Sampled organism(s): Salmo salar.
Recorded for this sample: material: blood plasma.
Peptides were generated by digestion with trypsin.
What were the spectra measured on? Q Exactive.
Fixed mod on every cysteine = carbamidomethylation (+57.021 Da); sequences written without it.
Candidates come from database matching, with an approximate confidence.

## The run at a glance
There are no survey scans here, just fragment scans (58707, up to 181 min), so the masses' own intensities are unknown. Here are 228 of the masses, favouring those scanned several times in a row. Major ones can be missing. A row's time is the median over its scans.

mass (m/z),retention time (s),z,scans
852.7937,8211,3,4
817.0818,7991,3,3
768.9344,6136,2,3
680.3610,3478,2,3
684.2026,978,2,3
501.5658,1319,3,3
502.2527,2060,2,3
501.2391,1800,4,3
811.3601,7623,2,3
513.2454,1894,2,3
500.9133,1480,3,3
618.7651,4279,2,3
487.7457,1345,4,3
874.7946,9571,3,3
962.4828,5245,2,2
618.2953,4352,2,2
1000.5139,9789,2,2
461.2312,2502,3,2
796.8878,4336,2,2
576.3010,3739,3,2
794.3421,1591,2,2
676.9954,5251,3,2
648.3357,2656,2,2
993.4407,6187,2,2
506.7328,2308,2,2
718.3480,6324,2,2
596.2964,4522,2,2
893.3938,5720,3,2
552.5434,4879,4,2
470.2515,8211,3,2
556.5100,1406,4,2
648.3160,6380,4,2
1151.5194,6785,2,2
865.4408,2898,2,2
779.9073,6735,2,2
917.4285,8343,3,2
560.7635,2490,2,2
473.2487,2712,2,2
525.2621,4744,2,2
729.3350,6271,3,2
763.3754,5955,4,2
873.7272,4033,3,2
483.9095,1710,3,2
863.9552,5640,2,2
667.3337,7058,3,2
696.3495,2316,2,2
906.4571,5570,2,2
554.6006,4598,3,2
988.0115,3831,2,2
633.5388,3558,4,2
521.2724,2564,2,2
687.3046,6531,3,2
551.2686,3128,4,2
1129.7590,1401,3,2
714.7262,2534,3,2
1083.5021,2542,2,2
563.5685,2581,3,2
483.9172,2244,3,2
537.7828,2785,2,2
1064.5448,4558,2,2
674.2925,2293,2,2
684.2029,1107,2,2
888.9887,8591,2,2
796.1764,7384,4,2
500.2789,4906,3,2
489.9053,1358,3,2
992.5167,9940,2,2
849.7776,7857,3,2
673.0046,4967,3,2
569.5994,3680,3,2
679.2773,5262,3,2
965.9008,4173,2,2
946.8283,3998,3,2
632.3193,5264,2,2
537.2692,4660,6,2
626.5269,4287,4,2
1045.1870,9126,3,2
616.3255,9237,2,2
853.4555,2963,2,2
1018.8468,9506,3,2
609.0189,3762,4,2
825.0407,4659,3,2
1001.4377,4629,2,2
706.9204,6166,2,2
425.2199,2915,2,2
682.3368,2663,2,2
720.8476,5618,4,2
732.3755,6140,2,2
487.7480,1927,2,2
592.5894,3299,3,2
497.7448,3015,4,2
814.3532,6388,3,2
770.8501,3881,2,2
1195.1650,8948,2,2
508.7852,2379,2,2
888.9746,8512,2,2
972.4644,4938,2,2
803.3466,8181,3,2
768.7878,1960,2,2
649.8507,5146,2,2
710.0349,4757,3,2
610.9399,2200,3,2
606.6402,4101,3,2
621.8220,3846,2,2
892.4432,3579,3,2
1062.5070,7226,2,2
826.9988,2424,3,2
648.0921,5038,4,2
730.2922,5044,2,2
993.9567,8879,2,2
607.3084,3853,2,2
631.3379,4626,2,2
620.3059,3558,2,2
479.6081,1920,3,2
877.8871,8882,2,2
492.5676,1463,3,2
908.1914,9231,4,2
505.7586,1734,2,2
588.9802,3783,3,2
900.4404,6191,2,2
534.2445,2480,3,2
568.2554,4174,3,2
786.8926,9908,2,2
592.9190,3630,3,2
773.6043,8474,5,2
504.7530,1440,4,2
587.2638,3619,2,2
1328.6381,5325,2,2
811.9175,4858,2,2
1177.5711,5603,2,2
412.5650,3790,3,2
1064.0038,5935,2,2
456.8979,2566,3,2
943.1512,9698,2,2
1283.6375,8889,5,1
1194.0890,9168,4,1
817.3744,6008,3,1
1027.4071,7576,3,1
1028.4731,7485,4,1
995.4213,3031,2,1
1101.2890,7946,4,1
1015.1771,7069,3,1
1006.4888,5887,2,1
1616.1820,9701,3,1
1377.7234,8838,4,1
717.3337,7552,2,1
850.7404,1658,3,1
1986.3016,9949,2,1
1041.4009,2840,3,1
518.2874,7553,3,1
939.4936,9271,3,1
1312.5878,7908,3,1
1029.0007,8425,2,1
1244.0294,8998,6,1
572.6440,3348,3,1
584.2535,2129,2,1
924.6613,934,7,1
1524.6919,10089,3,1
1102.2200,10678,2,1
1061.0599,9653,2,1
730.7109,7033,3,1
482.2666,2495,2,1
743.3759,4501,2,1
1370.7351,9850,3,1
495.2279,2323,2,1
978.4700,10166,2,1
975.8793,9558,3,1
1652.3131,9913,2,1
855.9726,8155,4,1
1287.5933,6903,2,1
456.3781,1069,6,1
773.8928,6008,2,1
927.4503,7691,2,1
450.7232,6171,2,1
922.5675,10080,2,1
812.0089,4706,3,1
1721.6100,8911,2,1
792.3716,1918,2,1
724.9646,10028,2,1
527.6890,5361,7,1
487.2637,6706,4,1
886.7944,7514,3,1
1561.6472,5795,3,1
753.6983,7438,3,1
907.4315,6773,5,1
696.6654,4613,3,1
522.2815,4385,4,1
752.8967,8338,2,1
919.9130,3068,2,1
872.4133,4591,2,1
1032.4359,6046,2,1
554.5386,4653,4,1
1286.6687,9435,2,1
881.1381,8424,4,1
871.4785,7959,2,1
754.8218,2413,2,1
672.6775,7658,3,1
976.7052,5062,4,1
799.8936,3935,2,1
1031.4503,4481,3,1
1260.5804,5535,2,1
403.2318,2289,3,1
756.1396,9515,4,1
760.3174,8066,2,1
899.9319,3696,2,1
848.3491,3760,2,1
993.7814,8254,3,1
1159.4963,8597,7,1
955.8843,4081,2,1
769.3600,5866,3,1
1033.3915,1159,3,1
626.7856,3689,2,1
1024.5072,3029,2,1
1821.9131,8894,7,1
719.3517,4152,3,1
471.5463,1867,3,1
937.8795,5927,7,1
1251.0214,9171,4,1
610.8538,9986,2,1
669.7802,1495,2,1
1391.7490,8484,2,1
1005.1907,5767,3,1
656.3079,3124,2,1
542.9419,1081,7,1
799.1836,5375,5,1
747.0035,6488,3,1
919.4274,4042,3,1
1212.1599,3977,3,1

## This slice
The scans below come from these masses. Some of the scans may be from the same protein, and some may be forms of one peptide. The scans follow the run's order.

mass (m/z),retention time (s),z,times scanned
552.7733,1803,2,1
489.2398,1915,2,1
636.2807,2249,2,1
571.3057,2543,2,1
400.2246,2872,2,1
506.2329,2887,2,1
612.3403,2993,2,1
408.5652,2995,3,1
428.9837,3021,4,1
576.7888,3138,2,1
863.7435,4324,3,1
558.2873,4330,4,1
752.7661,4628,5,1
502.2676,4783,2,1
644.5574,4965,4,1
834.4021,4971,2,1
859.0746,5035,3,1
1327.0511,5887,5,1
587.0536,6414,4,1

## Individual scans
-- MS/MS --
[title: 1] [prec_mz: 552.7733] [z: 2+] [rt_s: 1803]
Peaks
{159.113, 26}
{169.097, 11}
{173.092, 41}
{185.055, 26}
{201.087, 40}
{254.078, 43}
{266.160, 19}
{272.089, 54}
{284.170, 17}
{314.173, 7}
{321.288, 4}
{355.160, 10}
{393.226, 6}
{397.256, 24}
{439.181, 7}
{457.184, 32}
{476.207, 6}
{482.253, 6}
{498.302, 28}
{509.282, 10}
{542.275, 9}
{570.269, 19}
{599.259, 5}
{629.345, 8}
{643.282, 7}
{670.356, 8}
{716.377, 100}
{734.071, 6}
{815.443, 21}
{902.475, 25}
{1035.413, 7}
Identified fragments:
y6	716.377
b3-H2O	272.089
int. SMTH	457.184
y4	498.302
b2-H2O	185.055
y8	902.475
y3	397.256
y7	815.443
y5	629.345
Call: DSSVSMTHLK 98%
From: Uncharacterized protein isoform X1 (LOC106606764, A0ABM3EY48)

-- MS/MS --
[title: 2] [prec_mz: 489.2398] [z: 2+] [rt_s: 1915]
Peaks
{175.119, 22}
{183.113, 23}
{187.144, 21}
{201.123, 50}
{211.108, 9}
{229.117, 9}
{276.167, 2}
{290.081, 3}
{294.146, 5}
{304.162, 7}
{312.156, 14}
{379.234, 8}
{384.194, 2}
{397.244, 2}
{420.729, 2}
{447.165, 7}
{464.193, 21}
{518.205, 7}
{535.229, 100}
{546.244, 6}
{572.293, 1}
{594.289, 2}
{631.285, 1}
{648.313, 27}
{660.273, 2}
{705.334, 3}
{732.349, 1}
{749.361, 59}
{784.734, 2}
Identified fragments:
y4	535.229
y6	749.361
a2	201.123
y5	648.313
y1	175.119
y3	464.193
b3-H2O	312.156
b2	229.117
b2-H2O	211.108
y2	304.162
y3-NH3	447.165
y4-NH3	518.205
int. CE	290.081
y5-NH3	631.285
Call: EVTLACER 99%
From: Beta-2-glycoprotein 1 (LOC106585643, A0A1S3PIP9)

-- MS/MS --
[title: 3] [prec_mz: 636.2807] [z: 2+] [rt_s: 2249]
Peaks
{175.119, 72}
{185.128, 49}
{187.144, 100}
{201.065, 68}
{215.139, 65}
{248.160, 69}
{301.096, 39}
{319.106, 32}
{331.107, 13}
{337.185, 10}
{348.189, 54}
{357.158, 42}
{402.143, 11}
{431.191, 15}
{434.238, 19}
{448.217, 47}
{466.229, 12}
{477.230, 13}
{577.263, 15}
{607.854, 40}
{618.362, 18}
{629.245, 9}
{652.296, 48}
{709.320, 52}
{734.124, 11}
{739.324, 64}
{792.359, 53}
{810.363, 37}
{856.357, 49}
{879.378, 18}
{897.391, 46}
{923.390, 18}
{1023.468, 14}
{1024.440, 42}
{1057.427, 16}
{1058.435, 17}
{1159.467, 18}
Identified fragments:
a2	187.144
y2	248.160
b2	215.139
y6	739.324
y7-H2O	792.359
y5	652.296
y3-H2O	448.217
y8	897.391
b3-H2O	357.158
int. CSA-H2O	301.096
y7	810.363
int. CSA	319.106
y8-H2O	879.378
y9 13C	1058.435
y9	1057.427
y4-H2O	577.263
y3	466.229
Call: ITCSASGEW[+31.9898]TK 85%
From: Beta-2-glycoprotein 1 (LOC106585643, A0A1S3PIP9)

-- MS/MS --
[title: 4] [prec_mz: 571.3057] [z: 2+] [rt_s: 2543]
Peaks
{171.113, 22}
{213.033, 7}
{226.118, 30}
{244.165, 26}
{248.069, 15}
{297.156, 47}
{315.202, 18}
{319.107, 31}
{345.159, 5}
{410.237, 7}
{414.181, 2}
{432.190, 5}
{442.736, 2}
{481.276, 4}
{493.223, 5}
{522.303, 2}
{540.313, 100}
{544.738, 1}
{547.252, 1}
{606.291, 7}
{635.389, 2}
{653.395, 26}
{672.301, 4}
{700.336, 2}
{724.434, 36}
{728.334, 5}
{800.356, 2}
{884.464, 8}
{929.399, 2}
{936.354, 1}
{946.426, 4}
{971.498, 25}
Identified fragments:
y5	540.313
int. PQA	297.156
y7	724.434
int. SCA	319.107
int. PQ	226.118
y2	244.165
y6	653.395
y9	971.498
b2	171.113
y3	315.202
int. SC	248.069
y8	884.464
int. ALPQ	410.237
int. SCAL	432.190
int. CAL	345.159
y8++	442.736
Call: AVSCALPQAPK 99%
From: Beta-2-glycoprotein 1 (LOC106585643, A0A1S3PIP9)

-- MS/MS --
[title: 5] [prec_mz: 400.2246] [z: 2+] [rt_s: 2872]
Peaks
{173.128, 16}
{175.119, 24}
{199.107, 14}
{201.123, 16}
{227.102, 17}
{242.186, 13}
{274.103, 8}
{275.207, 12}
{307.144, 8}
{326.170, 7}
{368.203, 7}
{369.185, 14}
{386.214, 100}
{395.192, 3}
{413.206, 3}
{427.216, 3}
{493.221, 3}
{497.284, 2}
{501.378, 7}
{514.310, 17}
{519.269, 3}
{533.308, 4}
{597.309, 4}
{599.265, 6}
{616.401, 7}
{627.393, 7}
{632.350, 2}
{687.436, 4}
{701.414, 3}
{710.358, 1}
Identified fragments:
y3	386.214
y1	175.119
y4	514.310
b4-NH3++	199.107
y3-NH3	369.185
int. LK	242.186
y3-H2O	368.203
y5	627.393
y4-NH3	497.284
Call: GDLKPNR 98%
From: Beta-2-glycoprotein 1 (LOC106585643, A0A1S3PIP9)

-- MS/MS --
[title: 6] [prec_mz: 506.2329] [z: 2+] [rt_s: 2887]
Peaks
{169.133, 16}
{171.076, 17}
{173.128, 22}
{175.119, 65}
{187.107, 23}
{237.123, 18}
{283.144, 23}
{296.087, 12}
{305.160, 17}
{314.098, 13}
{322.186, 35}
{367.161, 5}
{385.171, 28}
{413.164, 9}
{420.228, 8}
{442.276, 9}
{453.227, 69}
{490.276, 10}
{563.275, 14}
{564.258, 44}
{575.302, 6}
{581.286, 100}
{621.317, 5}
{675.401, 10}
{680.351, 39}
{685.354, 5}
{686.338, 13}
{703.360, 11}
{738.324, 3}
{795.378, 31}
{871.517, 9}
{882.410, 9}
Identified fragments:
y4	581.286
y3	453.227
y1	175.119
y4-NH3	564.258
y5	680.351
y2	322.186
y6	795.378
y2-NH3	305.160
y4-H2O	563.275
b3-H2O	314.098
y7	882.410
b4-H2O	413.164
Call: ESDVQMFR 99%
From: Apolipoprotein M (apom, A0A1S3NZG5)

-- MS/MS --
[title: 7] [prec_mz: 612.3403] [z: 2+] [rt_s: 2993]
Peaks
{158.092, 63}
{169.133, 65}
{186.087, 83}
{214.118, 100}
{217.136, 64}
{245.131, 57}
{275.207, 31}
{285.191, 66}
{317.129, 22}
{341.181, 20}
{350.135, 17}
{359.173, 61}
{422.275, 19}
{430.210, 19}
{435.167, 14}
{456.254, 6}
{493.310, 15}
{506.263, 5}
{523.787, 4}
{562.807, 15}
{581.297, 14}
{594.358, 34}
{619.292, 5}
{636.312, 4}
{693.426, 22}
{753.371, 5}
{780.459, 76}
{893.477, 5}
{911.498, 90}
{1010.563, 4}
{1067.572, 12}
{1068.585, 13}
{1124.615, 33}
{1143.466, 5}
Identified fragments:
b2	214.118
y7	911.498
a3	285.191
y9	1124.615
y2	275.207
y3	422.275
y9++	562.807
y7++	456.254
y8	1010.563
Call: VNVFDNLFKK 98%
From: Neurofilament heavy polypeptide isoform X1 (LOC106567121, A0A1S3LKT6)

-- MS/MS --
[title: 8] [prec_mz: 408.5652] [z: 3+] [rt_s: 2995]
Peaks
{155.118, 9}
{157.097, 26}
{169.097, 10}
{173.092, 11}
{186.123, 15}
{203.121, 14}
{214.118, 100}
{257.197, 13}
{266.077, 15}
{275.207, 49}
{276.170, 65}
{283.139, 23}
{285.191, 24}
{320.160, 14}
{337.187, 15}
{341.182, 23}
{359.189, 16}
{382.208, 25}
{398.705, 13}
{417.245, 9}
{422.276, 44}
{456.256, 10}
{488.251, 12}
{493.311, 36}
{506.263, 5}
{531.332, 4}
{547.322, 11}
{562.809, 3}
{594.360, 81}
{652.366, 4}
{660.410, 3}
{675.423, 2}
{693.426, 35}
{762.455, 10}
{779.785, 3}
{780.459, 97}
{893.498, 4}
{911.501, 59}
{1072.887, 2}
The same neutral mass as scan 7, at another charge and at about the same time. Recurring here: scan 7's b2, y2, y3, y7, y7++ and y9++.
Identified fragments:
b2	214.118
y7	911.501
y2	275.207
y3	422.276
a3	285.191
a2	186.123
y2-H2O	257.197
y7++	456.256
y7-H2O	893.498
y9++	562.809
Call: VNVFDNLFKK 99%
From: Neurofilament heavy polypeptide isoform X1 (LOC106567121, A0A1S3LKT6)

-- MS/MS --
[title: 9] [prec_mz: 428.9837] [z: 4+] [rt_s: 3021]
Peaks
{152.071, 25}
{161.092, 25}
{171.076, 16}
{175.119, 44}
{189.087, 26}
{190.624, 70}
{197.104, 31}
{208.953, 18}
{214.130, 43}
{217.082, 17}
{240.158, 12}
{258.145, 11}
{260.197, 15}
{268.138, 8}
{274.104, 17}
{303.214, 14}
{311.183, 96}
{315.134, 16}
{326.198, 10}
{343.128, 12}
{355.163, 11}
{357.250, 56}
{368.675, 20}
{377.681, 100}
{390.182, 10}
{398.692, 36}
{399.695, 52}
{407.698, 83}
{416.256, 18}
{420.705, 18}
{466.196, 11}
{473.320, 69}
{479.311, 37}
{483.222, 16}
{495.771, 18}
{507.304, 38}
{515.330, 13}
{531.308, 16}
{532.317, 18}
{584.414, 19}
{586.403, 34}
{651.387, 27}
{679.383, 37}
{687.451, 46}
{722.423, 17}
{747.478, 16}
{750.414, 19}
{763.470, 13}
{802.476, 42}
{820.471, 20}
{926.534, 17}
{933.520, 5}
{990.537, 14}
Identified fragments:
b3	311.183
y4	473.320
y6	687.451
y1	175.119
b2	214.130
y7	802.476
b5	507.304
a5	479.311
y5	586.403
b2-NH3	197.104
y9++	495.771
int. TDG	274.104
y2	303.214
y9	990.537
y8	933.520
Call: GRPPVTDGMDTLGLKR 99%
From: Beta-2-glycoprotein 1 (LOC106585643, A0A1S3PIP9)

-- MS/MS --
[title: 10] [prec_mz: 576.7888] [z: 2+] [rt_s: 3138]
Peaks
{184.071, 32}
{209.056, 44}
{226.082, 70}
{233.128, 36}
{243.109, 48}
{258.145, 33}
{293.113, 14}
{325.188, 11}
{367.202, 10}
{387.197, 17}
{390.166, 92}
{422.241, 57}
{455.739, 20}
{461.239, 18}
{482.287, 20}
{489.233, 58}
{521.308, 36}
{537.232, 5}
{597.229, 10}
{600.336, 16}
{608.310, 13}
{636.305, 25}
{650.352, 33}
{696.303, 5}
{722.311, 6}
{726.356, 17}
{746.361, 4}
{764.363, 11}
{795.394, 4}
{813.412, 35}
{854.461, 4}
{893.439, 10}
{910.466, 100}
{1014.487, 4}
Identified fragments:
y7	910.466
int. PYE	390.166
b2-NH3	226.082
int. PYEV	489.233
y3	422.241
b2	243.109
y4	521.308
y6	813.412
y2-NH3	258.145
y5	650.352
int. PYEVF	636.305
y7++	455.739
int. YE	293.113
int. PYEVFQ	764.363
y7-NH3	893.439
y6-H2O	795.394
Call: NQPYEVFQK 99%
From: Alpha-2-macroglobulin (LOC106612537, A0ABM3FAY5)

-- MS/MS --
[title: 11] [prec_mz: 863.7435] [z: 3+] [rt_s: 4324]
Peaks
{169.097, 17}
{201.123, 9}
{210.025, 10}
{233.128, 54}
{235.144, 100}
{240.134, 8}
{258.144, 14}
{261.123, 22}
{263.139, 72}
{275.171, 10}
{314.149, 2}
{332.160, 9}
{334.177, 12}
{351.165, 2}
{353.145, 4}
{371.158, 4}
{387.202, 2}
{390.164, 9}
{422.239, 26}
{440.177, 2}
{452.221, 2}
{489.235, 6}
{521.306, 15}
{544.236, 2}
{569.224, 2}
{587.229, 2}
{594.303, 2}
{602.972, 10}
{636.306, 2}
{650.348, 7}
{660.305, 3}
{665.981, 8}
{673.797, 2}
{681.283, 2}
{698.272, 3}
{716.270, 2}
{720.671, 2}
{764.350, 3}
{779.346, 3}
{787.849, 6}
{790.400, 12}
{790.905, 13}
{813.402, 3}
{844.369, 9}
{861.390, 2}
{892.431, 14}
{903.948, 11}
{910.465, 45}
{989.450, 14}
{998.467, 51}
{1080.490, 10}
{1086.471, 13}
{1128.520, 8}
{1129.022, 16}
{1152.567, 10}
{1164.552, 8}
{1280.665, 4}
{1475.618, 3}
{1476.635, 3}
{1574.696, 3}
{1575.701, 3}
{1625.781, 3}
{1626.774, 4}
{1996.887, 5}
Against scan 10, the neutral mass is about 1436.65 Da heavier. Recurring here: that scan's y3, y4, y5, y6 and y7.
Identified fragments:
a2	235.144
b2	263.139
int. PY-CO	233.128
y17++	998.467
y7	910.465
y3	422.239
int. PY	261.123
int. AP	169.097
y19++ 13C	1129.022
y4	521.306
y2-NH3	258.144
y15++	892.431
y17-H2O++	989.450
b3	334.177
y2	275.171
y9	1152.567
int. PYE	390.164
int. APY	332.160
y19++	1128.520
y5	650.348
int. PYEV	489.235
int. PDGT	371.158
y10	1280.665
y13 13C	1626.774
y6	813.402
y13	1625.781
int. PDGTSE	587.229
int. PYEVF	636.306
Call: YVAPYPDGTSEEKNQPYEVFQK 99%
From: Alpha-2-macroglobulin (LOC106612537, A0ABM3FAY5)

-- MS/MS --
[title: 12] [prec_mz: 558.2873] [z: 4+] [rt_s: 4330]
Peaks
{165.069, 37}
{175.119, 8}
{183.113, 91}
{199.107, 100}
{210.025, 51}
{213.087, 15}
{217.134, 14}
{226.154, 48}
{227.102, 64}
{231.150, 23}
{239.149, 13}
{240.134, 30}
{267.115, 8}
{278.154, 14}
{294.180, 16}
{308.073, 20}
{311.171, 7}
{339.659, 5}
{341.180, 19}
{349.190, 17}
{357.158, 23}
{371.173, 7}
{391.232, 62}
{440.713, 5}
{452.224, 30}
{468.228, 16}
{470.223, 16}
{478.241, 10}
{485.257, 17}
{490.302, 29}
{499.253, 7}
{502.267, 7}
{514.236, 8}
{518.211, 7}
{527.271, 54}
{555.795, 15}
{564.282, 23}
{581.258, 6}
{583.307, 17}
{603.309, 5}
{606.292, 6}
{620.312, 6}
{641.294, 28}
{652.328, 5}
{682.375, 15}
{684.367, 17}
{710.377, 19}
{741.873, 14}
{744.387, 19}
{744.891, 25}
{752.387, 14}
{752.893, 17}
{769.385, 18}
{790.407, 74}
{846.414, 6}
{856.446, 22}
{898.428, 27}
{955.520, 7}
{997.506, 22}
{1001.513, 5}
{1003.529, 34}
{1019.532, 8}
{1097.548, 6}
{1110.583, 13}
Identified fragments:
y3	391.232
y9	1003.529
y4	490.302
y13++ 13C	744.891
b2	308.073
y13++	744.387
y2	294.180
y9++	502.267
b4	518.211
Call: M[+15.9949]CPLPKPMQKPGMIDVPFK 85%
From: Beta-2-glycoprotein 1 (LOC106585643, A0A1S3PIP9)

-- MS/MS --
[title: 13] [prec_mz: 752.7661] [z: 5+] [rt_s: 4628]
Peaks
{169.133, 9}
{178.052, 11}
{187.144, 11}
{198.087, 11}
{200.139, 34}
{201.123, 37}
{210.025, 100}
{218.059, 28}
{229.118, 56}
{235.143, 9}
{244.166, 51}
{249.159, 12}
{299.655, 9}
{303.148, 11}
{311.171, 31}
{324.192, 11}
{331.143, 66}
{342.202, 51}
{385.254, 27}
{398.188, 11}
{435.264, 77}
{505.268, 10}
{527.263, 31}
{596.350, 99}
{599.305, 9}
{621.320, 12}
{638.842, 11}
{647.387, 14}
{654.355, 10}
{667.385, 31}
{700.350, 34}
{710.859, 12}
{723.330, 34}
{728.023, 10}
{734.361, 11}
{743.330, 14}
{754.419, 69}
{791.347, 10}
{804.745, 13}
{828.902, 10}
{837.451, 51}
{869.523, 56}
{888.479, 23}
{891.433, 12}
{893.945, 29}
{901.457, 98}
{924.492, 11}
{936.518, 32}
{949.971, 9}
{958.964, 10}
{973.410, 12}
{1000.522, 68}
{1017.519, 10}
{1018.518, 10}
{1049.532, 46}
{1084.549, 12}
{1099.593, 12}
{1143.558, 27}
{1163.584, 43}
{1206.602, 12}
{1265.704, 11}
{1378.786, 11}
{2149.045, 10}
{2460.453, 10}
Identified fragments:
b3	331.143
y2	244.166
y17++	1049.532
b5	527.263
b2	218.059
y19++	1143.558
y23+++	891.433
b9	973.410
a3	303.148
y11++	654.355
y17-CH4SO++	1017.519
Call: CGIPVASQCIDGTLSTPECFKEPGKM[+15.9949]EYTLKPK at M+2 55% or CGIPVASQCIDGTLSTPECFKEP[+15.9949]GKMEYTLKPK at M+2 30%
From: Beta-2-glycoprotein 1 (LOC106585643, A0A1S3PIP9)

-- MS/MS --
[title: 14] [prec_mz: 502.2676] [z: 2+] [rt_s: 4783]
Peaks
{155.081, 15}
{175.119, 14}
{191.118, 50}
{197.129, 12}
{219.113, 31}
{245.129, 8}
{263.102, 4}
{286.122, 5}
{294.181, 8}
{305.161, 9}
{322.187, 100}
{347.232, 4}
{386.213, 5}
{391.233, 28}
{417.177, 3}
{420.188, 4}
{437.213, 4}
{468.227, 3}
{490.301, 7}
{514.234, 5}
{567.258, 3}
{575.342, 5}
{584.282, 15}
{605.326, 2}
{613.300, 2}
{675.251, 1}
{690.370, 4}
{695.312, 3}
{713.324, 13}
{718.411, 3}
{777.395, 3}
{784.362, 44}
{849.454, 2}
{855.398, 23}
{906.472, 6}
Relative to scan 12, this peptide measures about 1226.60 Da lighter. Shared peaks include scan 12's y2, y3 and y4.
Identified fragments:
y3	391.233
b2	155.081
y2	294.181
y4	490.301
y8	906.472
b5	514.234
b3	286.122
y6	718.411
y5	605.326
y7	849.454
b6	613.300
Call: PGMIDVPFK 99%
From: Beta-2-glycoprotein 1 (LOC106585643, A0A1S3PIP9)

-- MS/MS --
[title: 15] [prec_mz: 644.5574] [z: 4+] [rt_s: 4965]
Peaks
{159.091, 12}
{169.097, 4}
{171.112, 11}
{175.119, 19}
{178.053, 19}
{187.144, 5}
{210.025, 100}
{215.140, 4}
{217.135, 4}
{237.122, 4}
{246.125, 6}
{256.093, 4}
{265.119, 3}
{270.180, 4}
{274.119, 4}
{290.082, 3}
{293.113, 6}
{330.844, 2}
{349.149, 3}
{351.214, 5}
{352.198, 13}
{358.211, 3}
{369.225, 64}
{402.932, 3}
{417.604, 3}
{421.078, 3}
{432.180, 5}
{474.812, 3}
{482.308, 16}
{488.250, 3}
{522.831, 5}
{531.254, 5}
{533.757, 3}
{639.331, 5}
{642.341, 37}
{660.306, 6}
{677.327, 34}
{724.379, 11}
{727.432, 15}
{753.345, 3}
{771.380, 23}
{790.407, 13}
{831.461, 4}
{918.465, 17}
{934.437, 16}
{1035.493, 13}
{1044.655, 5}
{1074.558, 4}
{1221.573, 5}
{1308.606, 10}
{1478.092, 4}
Identified fragments:
y3	369.225
y5	642.341
b6	677.327
y6	771.380
y1	175.119
b8	918.465
y7	934.437
y4	482.308
y8	1035.493
y3-NH3	352.198
b7	790.407
Imm-W	159.091
y10	1308.606
int. SW-CO	246.125
int. YE	293.113
b6-NH3	660.306
y9	1221.573
y3-H2O	351.214
b5-NH3	531.254
int. SW	274.119
int. TY-CO	237.122
int. QYG	349.149
int. TY	265.119
int. EC	290.082
Call: KFTGNEIQYGQSWTYECLPPR at M+1 90%
From: Beta-2-glycoprotein 1 (LOC106585643, A0A1S3PIP9)

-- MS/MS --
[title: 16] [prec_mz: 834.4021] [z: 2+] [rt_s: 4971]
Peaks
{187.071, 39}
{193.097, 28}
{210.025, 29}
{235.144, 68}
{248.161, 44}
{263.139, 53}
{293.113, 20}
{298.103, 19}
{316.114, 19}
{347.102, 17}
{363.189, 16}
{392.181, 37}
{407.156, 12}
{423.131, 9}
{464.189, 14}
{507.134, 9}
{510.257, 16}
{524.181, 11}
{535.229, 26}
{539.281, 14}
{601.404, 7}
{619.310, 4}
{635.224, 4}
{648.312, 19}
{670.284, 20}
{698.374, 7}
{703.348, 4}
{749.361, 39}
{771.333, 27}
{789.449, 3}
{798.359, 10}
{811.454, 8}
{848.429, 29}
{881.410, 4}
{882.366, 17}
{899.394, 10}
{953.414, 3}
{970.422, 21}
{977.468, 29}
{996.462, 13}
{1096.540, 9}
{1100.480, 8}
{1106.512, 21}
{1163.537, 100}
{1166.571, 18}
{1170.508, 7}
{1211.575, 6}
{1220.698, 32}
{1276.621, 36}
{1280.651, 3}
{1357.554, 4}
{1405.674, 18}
Compared with scan 2, the neutral mass is about 690.32 Da heavier. Recurring here: scan 2's y3, y4, y5 and y6.
Identified fragments:
y10	1163.537
a2	235.144
b2	263.139
y6	749.361
int. GE	187.071
b3	392.181
y11	1276.621
y7	848.429
y8	977.468
y4	535.229
y9	1106.512
int. YE	293.113
int. GEE	316.114
int. GEE-H2O	298.103
y5	648.312
y12	1405.674
y3	464.189
Call: VYEIGEEVTLACER 99%
From: Beta-2-glycoprotein 1 (LOC106585643, A0A1S3PIP9)
Probable co-eluting peptide: GYGEVLTTCCGEAEAQTCFDTK, 3+, precursor 833.02. Ions: y2 248.161, y3 363.189, b4 407.156, y4 510.257, b6 619.310, y5 670.284, y6 771.333, y7 899.394, y10 1170.508

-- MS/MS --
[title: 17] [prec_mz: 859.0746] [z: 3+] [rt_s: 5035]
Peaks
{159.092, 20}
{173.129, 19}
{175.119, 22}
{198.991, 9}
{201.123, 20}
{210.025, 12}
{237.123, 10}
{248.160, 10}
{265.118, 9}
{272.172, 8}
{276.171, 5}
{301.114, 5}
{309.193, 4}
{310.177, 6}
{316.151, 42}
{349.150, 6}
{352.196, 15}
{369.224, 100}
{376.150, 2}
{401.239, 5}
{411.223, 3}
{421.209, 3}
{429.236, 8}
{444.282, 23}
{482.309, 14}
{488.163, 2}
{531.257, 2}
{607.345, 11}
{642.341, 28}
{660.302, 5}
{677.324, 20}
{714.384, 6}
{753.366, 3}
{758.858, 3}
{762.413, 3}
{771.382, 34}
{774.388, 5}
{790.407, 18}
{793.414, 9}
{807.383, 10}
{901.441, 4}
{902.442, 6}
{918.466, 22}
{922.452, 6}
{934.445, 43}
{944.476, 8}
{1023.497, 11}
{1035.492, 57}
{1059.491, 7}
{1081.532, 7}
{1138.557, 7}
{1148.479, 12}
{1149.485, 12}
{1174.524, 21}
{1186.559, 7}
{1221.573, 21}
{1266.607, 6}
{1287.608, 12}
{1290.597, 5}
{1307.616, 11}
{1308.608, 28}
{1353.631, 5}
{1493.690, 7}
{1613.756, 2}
Identified fragments:
y3	369.224
y8	1035.492
y7	934.445
y6	771.382
y5	642.341
y10	1308.608
b8	918.466
y1	175.119
y9	1221.573
b6	677.324
Imm-W	159.092
b7	790.407
y3-NH3	352.196
y4	482.309
precursor++	1287.608
int. TY-CO	237.123
int. TY	265.118
y2	272.172
b10	1138.557
y12	1493.690
b9	1081.532
int. QYG	349.150
b11	1266.607
b8-NH3 13C	902.442
b2	276.171
y10-H2O	1290.597
b12	1353.631
b6-NH3	660.302
int. GNE	301.114
b8-NH3	901.441
a7	762.413
y6-H2O	753.366
b5-NH3	531.257
Call: KFTGNEIQYGQSWTYECLPPR at M+1 90%
From: Beta-2-glycoprotein 1 (LOC106585643, A0A1S3PIP9)

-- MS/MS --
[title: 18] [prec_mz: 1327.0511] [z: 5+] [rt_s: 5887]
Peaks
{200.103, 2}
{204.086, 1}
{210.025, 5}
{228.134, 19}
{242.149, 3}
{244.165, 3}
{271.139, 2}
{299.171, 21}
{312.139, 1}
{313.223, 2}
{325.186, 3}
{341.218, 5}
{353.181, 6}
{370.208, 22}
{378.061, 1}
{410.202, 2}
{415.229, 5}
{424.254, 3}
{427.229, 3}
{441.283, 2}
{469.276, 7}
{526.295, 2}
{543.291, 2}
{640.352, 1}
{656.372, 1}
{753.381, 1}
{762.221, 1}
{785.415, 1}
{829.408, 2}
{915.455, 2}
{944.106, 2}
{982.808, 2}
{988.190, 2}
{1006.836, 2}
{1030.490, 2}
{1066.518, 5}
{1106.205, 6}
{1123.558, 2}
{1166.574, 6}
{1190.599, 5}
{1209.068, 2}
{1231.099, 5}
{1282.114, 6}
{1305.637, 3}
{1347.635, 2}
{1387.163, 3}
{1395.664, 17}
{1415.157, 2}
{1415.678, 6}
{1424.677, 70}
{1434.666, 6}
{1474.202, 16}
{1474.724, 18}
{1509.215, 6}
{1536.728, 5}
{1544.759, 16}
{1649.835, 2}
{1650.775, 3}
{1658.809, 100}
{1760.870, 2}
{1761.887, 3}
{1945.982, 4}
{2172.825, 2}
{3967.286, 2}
Identified fragments: no assignments
Call: unknown

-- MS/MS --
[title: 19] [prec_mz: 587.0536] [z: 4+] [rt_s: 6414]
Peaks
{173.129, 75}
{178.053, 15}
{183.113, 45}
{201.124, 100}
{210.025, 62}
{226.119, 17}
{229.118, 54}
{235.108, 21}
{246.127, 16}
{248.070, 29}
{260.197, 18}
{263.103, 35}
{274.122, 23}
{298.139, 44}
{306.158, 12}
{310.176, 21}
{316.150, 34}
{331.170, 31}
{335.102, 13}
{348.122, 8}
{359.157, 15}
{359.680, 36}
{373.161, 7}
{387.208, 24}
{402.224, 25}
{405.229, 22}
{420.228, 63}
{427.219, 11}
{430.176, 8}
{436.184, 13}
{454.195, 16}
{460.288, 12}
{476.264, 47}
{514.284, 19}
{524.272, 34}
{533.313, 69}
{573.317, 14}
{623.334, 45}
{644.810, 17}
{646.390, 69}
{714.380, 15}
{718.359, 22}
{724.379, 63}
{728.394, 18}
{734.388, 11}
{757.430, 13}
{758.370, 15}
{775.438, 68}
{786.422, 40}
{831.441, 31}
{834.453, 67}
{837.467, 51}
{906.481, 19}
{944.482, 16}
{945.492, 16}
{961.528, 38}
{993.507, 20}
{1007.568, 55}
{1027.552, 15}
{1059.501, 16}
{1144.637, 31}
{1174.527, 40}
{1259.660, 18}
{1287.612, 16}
Identified fragments:
a2	201.124
y15++	834.453
y6	724.379
y9	1007.568
b2	229.118
y7	837.467
y4	476.264
y5	623.334
b3-H2O	298.139
int. PPTID	524.272
b3	316.150
y10	1144.637
y3	405.229
y13-H2O++	728.394
y11	1259.660
int. SCS	335.102
y2	306.158
int. PTID	427.219
Call: EVSCSIPPTIDHGIITFAVMR at M+2 99%
From: Beta-2-glycoprotein 1 (LOC106585643, A0A1S3PIP9)

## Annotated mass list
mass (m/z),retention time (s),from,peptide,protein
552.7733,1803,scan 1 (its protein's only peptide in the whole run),DSSVSMTHLK,Uncharacterized protein isoform X1 (A0ABM3EY48) (rests on one peptide)
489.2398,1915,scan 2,EVTLACER,Beta-2-glycoprotein 1 (A0A1S3PIP9)
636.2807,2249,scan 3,ITCSASGEW[+31.9898]TK,Beta-2-glycoprotein 1 (A0A1S3PIP9)
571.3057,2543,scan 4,AVSCALPQAPK,Beta-2-glycoprotein 1 (A0A1S3PIP9)
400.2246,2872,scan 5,GDLKPNR,Beta-2-glycoprotein 1 (A0A1S3PIP9)
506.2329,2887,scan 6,ESDVQMFR,apom
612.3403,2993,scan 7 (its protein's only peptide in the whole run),VNVFDNLFKK,Neurofilament heavy polypeptide isoform X1 (A0A1S3LKT6) (rests on one peptide)
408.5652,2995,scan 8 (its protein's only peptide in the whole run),VNVFDNLFKK,Neurofilament heavy polypeptide isoform X1 (A0A1S3LKT6) (rests on one peptide)
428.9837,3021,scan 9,GRPPVTDGMDTLGLKR,Beta-2-glycoprotein 1 (A0A1S3PIP9)
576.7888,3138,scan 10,NQPYEVFQK,Alpha-2-macroglobulin (A0ABM3FAY5)
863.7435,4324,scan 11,YVAPYPDGTSEEKNQPYEVFQK,Alpha-2-macroglobulin (A0ABM3FAY5)
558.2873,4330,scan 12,M[+15.9949]CPLPKPMQKPGMIDVPFK,Beta-2-glycoprotein 1 (A0A1S3PIP9)
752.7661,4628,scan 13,CGIPVASQCIDGTLSTPECFKEPGKM[+15.9949]EYTLKPK at M+2 (site uncertain),Beta-2-glycoprotein 1 (A0A1S3PIP9)
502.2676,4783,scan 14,PGMIDVPFK,Beta-2-glycoprotein 1 (A0A1S3PIP9)
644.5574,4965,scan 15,KFTGNEIQYGQSWTYECLPPR at M+1,Beta-2-glycoprotein 1 (A0A1S3PIP9)
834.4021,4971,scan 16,VYEIGEEVTLACER,Beta-2-glycoprotein 1 (A0A1S3PIP9)
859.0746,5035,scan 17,KFTGNEIQYGQSWTYECLPPR at M+1,Beta-2-glycoprotein 1 (A0A1S3PIP9)
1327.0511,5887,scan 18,not assigned,-
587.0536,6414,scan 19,EVSCSIPPTIDHGIITFAVMR at M+2,Beta-2-glycoprotein 1 (A0A1S3PIP9)

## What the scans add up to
- Scans 2, 3, 4, 5, 9, 12, 13, 14, 15, 16, 17 and 19: 11 peptides of Beta-2-glycoprotein 1 (LOC106585643, A0A1S3PIP9). These scans cover residues 26-55, 67-77, 86-104, 140-150, 160-180, 204-224, 285-291 and 309-341 of its 356 residues.
- Scans 10 and 11: 2 peptides of Alpha-2-macroglobulin (LOC106612537, A0ABM3FAY5). These scans cover residues 664-685 of its 1472 residues.